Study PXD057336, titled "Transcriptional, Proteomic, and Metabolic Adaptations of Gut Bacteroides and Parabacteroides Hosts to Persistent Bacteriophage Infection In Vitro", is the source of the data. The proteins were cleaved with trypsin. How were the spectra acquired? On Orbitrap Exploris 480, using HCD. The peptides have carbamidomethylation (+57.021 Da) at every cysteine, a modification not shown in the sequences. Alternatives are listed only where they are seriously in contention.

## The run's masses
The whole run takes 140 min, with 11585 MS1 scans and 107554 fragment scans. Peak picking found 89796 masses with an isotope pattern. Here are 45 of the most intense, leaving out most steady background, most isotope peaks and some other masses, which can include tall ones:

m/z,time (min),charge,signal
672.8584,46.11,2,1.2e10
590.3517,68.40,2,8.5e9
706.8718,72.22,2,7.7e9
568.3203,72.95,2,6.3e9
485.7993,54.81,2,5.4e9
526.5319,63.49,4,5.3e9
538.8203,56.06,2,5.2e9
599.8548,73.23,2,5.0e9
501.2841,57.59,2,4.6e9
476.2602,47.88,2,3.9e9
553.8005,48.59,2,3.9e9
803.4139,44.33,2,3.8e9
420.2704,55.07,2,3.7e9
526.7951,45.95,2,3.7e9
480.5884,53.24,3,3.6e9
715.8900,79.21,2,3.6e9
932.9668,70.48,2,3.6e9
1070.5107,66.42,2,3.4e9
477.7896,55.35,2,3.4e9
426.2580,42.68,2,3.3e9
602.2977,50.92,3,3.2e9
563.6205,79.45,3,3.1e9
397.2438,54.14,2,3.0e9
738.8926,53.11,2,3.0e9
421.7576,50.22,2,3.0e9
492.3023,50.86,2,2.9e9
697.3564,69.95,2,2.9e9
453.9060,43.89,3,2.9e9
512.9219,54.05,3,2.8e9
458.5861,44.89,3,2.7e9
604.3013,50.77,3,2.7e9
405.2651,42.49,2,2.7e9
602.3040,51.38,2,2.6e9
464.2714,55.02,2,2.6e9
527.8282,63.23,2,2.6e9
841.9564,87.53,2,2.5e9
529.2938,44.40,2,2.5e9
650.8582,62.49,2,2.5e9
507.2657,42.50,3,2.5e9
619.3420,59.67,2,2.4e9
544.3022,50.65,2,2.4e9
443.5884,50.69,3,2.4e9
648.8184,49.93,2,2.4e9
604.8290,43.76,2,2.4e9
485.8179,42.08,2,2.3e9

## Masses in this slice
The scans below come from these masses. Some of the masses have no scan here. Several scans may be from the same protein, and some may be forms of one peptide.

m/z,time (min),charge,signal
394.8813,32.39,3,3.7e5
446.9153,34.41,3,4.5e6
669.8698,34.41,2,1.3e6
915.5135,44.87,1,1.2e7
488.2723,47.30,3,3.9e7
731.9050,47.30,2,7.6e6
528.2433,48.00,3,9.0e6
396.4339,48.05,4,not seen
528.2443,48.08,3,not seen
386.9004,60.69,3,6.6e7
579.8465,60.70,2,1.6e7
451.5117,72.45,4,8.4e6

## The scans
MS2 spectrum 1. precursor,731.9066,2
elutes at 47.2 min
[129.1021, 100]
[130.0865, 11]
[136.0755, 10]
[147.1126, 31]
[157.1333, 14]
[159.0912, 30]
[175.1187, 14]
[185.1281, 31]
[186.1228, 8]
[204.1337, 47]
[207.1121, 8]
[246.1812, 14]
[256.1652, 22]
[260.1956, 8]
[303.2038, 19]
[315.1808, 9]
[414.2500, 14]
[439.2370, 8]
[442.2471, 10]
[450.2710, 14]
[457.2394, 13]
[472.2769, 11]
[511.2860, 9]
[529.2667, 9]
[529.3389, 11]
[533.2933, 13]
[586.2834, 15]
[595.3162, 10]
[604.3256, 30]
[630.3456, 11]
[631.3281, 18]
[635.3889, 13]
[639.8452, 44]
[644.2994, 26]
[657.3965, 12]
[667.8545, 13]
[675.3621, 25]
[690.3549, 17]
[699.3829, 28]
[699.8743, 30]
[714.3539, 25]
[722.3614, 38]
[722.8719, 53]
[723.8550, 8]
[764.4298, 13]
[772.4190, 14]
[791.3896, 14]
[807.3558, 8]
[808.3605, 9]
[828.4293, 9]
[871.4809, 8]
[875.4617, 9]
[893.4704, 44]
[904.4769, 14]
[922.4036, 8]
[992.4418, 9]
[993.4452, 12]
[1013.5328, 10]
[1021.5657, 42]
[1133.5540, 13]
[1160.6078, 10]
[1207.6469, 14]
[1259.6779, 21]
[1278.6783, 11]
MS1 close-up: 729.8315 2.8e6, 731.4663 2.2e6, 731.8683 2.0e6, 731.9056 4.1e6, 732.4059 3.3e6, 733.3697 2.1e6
Rank 1: LAAWKEEGKFVGK
Match confidence: 99%
Assignments: y1-18 at 129.1021 | y2 at 204.1337 | y11^2 at 639.8452 | y8 at 893.4704 | y9 at 1021.5657 | y1 at 147.1126 | b2 at 185.1281 | W immonium at 159.0912 | y10^2 at 604.3256 | b6 at 699.3829 | y12^2 at 675.3621 | b3 at 256.1652 | b11 at 1259.6779 | y3 at 303.2038 | y11-17^2 at 631.3281 | a4 at 414.2500 | y10 at 1207.6469 | a2 at 157.1333 | y4 at 450.2710 | y7 at 764.4298 | y6 at 635.3889 | y1-17 at 130.0865 | b11^2 at 630.3456 | y11 at 1278.6783 | b4 at 442.2471 | b10 at 1160.6078 | b9 at 1013.5328 | y10-18^2 at 595.3162 | y9^2 at 511.2860 | b7 at 828.4293 | WK internal at 315.1808 | y8-18 at 875.4617 | y2-18 at 186.1228

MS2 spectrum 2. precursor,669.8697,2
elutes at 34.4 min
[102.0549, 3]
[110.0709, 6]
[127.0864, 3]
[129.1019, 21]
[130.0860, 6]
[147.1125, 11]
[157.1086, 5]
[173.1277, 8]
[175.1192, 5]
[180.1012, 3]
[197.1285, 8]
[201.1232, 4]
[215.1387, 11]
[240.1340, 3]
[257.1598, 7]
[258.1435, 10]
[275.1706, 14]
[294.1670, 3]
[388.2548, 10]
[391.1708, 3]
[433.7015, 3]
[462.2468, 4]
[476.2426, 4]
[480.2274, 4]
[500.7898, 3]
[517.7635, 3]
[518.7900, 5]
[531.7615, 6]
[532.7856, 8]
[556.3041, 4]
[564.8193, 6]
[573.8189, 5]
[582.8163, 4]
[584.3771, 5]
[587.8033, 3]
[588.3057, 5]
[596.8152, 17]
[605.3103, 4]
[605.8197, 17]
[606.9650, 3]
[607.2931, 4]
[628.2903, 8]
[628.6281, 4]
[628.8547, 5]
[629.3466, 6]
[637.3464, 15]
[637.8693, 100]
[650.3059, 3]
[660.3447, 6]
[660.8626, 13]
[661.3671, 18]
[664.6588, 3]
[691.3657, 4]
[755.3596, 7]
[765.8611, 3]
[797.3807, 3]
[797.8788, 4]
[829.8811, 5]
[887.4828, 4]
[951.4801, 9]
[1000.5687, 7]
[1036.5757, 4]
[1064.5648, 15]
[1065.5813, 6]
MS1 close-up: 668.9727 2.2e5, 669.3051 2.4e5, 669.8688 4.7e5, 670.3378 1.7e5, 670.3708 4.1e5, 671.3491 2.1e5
Rank 1: RHGEM[+15.9949]KPVIQK
Match confidence: 99%
Assignments: precursor-64^2 at 637.8693 | y1-18 at 129.1019 | precursor-18^2 M+1 at 661.3671 | b10^2 at 596.8152 | b9 at 1064.5648 | y2 at 275.1706 | precursor-18^2 at 660.8626 | y1 at 147.1125 | y2-17 at 258.1435 | y3 at 388.2548 | b8 at 951.4801 | b9^2 at 532.7856 | y2-18 at 257.1598 | b9-64 at 1000.5687 | b6 at 755.3596 | H immonium at 110.0709 | y1-17 at 130.0860 | y5 at 584.3771 | b10-17^2 at 588.3057 | b4 at 480.2274 | b8-64 at 887.4828 | y10-18^2 at 582.8163 | b6-64 at 691.3657 | b8^2 at 476.2426 | a9 at 1036.5757 | E immonium at 102.0549 | b2 at 294.1670

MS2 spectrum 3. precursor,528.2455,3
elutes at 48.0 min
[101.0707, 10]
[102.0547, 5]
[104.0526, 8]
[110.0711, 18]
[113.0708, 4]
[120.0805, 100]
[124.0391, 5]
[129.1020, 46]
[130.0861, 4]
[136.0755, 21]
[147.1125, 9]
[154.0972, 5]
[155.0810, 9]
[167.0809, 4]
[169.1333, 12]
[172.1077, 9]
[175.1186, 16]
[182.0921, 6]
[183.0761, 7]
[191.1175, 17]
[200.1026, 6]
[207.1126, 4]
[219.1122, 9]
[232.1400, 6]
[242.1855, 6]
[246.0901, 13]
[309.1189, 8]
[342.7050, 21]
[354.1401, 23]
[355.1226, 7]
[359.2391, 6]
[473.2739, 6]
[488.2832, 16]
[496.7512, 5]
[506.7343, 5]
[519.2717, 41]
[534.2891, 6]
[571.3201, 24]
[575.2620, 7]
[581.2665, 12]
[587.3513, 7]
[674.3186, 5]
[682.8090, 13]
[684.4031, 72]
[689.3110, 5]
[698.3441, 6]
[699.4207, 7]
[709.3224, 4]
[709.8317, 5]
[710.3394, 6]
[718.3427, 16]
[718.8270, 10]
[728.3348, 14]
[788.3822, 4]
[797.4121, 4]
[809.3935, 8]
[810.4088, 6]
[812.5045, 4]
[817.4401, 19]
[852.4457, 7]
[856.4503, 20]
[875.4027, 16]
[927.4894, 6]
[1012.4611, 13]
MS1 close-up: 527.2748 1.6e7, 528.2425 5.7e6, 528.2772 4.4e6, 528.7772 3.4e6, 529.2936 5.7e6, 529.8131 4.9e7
Rank 1: FASQHHFFGYEGR
Match confidence: 99%
Assignments: F immonium at 120.0805 | Y immonium at 136.0755 | H immonium at 110.0711 | a2 at 191.1175 | y1 at 175.1186 | y7 at 875.4027 | y6 at 728.3348 | y11^2 at 682.8090 | y8 at 1012.4611 | y5 at 581.2665 | Q immonium at 101.0707 | b2 at 219.1122 | y9^2 at 575.2620 | y2 at 232.1400 | E immonium at 102.0547 | y8^2 at 506.7343 | y12-18^2 at 709.3224

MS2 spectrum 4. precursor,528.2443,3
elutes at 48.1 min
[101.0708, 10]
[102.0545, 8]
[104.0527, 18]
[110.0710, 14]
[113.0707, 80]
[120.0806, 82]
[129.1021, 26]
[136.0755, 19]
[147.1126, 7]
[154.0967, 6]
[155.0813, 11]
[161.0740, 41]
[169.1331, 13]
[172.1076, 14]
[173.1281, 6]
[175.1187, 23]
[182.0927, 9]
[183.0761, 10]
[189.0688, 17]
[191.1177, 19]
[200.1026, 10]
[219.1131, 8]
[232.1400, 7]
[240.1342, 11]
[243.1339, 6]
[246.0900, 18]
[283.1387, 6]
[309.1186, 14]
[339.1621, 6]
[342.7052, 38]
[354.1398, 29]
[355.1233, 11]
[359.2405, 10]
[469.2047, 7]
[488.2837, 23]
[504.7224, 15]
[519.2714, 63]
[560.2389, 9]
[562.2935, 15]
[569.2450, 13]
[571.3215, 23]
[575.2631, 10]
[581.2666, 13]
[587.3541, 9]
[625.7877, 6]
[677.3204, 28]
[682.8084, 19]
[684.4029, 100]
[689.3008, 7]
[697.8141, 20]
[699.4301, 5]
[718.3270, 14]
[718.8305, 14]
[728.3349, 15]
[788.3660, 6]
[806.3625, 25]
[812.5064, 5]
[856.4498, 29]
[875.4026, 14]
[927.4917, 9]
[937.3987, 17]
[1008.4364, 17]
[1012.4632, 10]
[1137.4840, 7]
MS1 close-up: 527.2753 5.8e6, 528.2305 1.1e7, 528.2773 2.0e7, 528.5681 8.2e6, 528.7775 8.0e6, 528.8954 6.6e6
Same precursor as scan 3 and at about the same time. Shared peaks include scan 3's y1, y2, y5, y6, y7, y8, y9^2 and y11^2.
Rank 1: FASQHHFFGYEGR
Match confidence: 99%
Assignments: F immonium at 120.0806 | y1 at 175.1187 | a2 at 191.1177 | y11^2 at 682.8084 | Y immonium at 136.0755 | y6 at 728.3349 | y7 at 875.4026 | H immonium at 110.0710 | y12^2 at 718.3270 | y12^2 M+1 at 718.8305 | y5 at 581.2666 | y8 at 1012.4632 | y9^2 at 575.2631 | Q immonium at 101.0708 | E immonium at 102.0545 | b2 at 219.1131 | y2 at 232.1400

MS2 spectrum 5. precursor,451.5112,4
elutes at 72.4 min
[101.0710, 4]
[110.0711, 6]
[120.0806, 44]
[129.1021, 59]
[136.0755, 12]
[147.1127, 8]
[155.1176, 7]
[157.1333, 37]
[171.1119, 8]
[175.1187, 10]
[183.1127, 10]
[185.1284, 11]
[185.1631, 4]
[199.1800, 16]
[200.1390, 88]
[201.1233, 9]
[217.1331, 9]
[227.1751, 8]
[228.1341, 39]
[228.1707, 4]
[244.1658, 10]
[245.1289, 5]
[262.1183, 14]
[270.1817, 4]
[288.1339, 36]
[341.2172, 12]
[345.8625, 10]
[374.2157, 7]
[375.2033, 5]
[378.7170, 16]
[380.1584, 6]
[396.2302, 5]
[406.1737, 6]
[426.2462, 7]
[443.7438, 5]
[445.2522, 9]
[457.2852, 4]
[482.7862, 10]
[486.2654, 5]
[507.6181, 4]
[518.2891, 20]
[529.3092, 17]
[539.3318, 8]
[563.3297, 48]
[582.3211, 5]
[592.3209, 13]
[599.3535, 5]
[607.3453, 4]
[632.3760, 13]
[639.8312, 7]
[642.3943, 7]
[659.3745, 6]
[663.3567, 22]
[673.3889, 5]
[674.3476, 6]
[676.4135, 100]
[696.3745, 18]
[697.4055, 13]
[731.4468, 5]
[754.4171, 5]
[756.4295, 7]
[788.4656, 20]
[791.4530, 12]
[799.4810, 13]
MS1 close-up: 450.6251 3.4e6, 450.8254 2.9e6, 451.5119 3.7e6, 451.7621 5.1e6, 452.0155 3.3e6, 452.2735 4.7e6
Rank 1: ALVKLDGAPFKAFAAQR
Match confidence: 99%
Assignments: F immonium at 120.0806 | a2 at 157.1333 | y6 at 663.3567 | y9^2 at 518.2891 | y13^2 at 696.3745 | y5 at 592.3209 | y7 at 791.4530 | b2 at 185.1284 | y1 at 175.1187 | y9^3 at 345.8625 | y4 at 445.2522 | y3 at 374.2157 | y12^2 at 639.8312 | y11^2 at 582.3211 | y7^2 at 396.2302 | Q immonium at 101.0710
Probable co-eluting peptide: IGVFGLAPK [z=2] - y1 at 147.1127 | b2 at 171.1119 | y2 at 244.1658 | b3 at 270.1817 | y6 at 632.3760 | y7 at 731.4468 | y8 at 788.4656

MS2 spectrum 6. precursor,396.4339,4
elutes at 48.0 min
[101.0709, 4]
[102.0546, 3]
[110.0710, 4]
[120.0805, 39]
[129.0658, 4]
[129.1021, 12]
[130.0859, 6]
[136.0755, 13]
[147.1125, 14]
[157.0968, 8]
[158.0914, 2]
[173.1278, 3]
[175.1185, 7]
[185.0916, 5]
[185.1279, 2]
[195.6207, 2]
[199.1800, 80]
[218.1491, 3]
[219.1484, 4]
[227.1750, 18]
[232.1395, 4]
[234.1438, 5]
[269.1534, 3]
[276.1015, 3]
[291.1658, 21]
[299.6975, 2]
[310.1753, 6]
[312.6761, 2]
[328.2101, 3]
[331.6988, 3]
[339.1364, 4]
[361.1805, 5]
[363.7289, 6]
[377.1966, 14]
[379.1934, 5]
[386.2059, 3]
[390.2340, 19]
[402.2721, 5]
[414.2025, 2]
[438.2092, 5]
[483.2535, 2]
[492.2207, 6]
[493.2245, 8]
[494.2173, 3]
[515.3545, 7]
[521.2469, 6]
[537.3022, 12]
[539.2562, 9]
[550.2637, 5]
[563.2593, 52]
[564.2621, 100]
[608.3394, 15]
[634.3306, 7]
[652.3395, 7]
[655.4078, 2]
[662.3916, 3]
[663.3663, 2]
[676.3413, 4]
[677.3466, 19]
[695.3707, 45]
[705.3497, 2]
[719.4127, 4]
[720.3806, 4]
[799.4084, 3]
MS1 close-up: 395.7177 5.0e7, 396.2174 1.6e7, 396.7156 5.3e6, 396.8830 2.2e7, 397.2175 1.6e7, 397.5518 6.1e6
Rank 1: FASQHHFFGYEGR
Match confidence: 50%
Assignments: y5-18 at 563.2593 | F immonium at 120.0805 | Y immonium at 136.0755 | b8-17^2 at 493.2245 | y1 at 175.1185 | b9-18^2 at 521.2469 | y7^2 at 438.2092 | y3 at 361.1805 | Q immonium at 101.0709 | y2 at 232.1395 | H immonium at 110.0710 | E immonium at 102.0546 | y1-17 at 158.0914
Probable co-eluting peptide: SNHVTLFVGSK [z=3] - y1 at 147.1125 | y2 at 234.1438 | y3 at 291.1658 | y4 at 390.2340 | y5 at 537.3022 | b5 at 539.2562 | b6 at 652.3395 | b7 at 799.4084

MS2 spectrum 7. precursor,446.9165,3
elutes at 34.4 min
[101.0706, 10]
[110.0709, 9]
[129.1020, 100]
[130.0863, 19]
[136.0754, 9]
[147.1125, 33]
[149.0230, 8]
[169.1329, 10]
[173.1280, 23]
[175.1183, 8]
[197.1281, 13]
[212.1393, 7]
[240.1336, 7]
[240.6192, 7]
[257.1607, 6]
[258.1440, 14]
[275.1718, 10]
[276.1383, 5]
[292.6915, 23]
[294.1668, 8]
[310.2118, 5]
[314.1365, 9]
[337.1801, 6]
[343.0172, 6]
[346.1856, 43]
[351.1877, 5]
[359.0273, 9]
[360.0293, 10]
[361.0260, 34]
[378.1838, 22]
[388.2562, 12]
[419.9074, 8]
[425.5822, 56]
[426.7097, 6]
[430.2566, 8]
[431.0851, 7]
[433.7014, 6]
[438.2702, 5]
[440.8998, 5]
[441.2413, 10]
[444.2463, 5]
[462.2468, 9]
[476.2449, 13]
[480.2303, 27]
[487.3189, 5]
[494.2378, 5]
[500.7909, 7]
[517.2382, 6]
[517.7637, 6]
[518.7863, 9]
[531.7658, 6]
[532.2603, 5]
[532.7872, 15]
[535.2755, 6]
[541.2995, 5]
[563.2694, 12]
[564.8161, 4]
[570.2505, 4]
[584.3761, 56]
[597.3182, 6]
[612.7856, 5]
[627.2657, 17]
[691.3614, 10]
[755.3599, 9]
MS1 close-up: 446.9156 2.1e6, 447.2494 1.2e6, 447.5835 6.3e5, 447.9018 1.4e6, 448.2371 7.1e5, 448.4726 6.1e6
The same neutral mass as scan 2, at another charge and at about the same time. The peaks in common include that scan's b4, b6, b8^2, b9^2, y1, y2, y3 and y5.
Rank 1: RHGEM[+15.9949]KPVIQK
Match confidence: 99%
Assignments: y1-18 at 129.1020 | precursor-64^3 at 425.5822 | y5 at 584.3761 | y1 at 147.1125 | b4 at 480.2303 | y5^2 at 292.6915 | b6^2 at 378.1838 | y1-17 at 130.0863 | b5 at 627.2657 | b9^2 at 532.7872 | y2-17 at 258.1440 | b8^2 at 476.2449 | y3 at 388.2562 | b5-64 at 563.2694 | b6-64 at 691.3614 | y2 at 275.1718 | Q immonium at 101.0706 | precursor-17^3 at 441.2413 | H immonium at 110.0709 | b6 at 755.3599 | b5^2 at 314.1365 | b2 at 294.1668 | y7^2 at 430.2566 | b4^2 at 240.6192 | b7^2 at 426.7097 | y2-18 at 257.1607 | y4 at 487.3189 | b3 at 351.1877 | PVI internal at 310.2118 | PVIQ internal at 438.2702

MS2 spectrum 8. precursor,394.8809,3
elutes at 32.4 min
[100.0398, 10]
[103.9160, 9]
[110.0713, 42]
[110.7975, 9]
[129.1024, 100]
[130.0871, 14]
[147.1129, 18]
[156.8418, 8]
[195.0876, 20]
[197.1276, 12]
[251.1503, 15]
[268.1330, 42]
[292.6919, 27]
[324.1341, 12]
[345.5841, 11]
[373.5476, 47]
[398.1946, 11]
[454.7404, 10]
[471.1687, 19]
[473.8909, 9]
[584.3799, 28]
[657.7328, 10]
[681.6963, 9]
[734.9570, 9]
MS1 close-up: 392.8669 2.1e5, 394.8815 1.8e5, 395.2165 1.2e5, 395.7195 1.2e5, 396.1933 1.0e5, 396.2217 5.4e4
Compared with scan 2, the neutral mass is about 156.10 Da lighter. The peaks in common include scan 2's y1 and y5. Shifted by that mass, divided by the ion's charge: that scan's b8^2 to 398.1946 (b7^2 here), b9^2 to 454.7404 (b8^2 here).
Rank 1: HGEM[+15.9949]KPVIQK
Match confidence: 99%
Assignments: y1-18 at 129.1024 | precursor-64^3 at 373.5476 | H immonium at 110.0713 | y5 at 584.3799 | y5^2 at 292.6919 | b2 at 195.0876 | b4 at 471.1687 | y1 at 147.1129 | y1-17 at 130.0871 | PV internal at 197.1276 | b3 at 324.1341 | b7^2 at 398.1946 | b8^2 at 454.7404

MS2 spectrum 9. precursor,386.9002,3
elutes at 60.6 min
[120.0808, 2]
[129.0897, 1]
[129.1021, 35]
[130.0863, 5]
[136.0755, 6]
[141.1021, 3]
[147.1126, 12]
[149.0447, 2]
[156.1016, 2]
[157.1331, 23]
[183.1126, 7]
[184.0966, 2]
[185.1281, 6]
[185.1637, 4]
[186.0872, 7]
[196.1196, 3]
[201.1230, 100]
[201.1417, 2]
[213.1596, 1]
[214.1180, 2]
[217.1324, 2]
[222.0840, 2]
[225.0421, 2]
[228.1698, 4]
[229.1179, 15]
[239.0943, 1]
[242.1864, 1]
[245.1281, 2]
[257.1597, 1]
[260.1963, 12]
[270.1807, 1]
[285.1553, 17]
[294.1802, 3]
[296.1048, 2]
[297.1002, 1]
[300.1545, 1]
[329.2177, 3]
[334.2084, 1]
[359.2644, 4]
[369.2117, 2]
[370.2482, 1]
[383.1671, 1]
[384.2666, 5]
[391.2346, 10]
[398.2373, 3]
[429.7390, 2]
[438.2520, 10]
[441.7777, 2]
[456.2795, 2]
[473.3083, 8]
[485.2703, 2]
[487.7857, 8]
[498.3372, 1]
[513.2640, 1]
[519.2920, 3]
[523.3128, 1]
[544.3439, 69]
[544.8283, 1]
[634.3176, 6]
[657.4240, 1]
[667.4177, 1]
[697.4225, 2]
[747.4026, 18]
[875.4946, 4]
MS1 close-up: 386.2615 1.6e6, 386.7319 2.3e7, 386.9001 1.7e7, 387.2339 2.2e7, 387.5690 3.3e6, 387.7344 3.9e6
Relative to scan 5, the neutral mass is about 644.34 Da lighter. The peaks in common include that scan's b2. Moved by the same mass, divided by the ion's charge: that scan's y7 to 147.1126 (y1 here), y9^2 to 196.1196 (y3^2 here).
Rank 1: ALVKLDGAPFK
Match confidence: 99%
Assignments: y1-18 at 129.1021 | a2 at 157.1331 | y7 at 747.4026 | y1 at 147.1126 | y3 at 391.2346 | y8^2 at 438.2520 | y9^2 at 487.7857 | y6 at 634.3176 | b2 at 185.1281 | y1-17 at 130.0863 | y8 at 875.4946 | y5 at 519.2920 | y2 at 294.1802 | y3^2 at 196.1196 | b7 at 697.4225 | y8-17^2 at 429.7390 | F immonium at 120.0808 | VKLD internal at 456.2795

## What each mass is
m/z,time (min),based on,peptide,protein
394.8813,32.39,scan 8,HGEM[+15.9949]KPVIQK,pfp
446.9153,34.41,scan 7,RHGEM[+15.9949]KPVIQK,pfp
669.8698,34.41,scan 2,RHGEM[+15.9949]KPVIQK,pfp
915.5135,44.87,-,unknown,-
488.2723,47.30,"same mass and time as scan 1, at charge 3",LAAWKEEGKFVGK,pfp
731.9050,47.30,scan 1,LAAWKEEGKFVGK,pfp
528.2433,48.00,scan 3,FASQHHFFGYEGR,pfp
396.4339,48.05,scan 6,FASQHHFFGYEGR (uncertain),"pfp, if the peptide is right"
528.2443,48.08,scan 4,FASQHHFFGYEGR,pfp
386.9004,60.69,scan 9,ALVKLDGAPFK,pfp
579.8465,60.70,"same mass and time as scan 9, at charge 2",ALVKLDGAPFK,pfp
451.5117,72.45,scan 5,ALVKLDGAPFKAFAAQR,pfp

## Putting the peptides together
- Scans 1, 2, 3, 4, 5, 7, 8 and 9: 6 peptides of Pyrophosphate--fructose 6-phosphate 1-phosphotransferase (pfp, A0A414LLC1, Bacteroides intestinalis). These scans cover residues 399-424 and 484-511 of its 548 residues. Scan 6 may belong here too.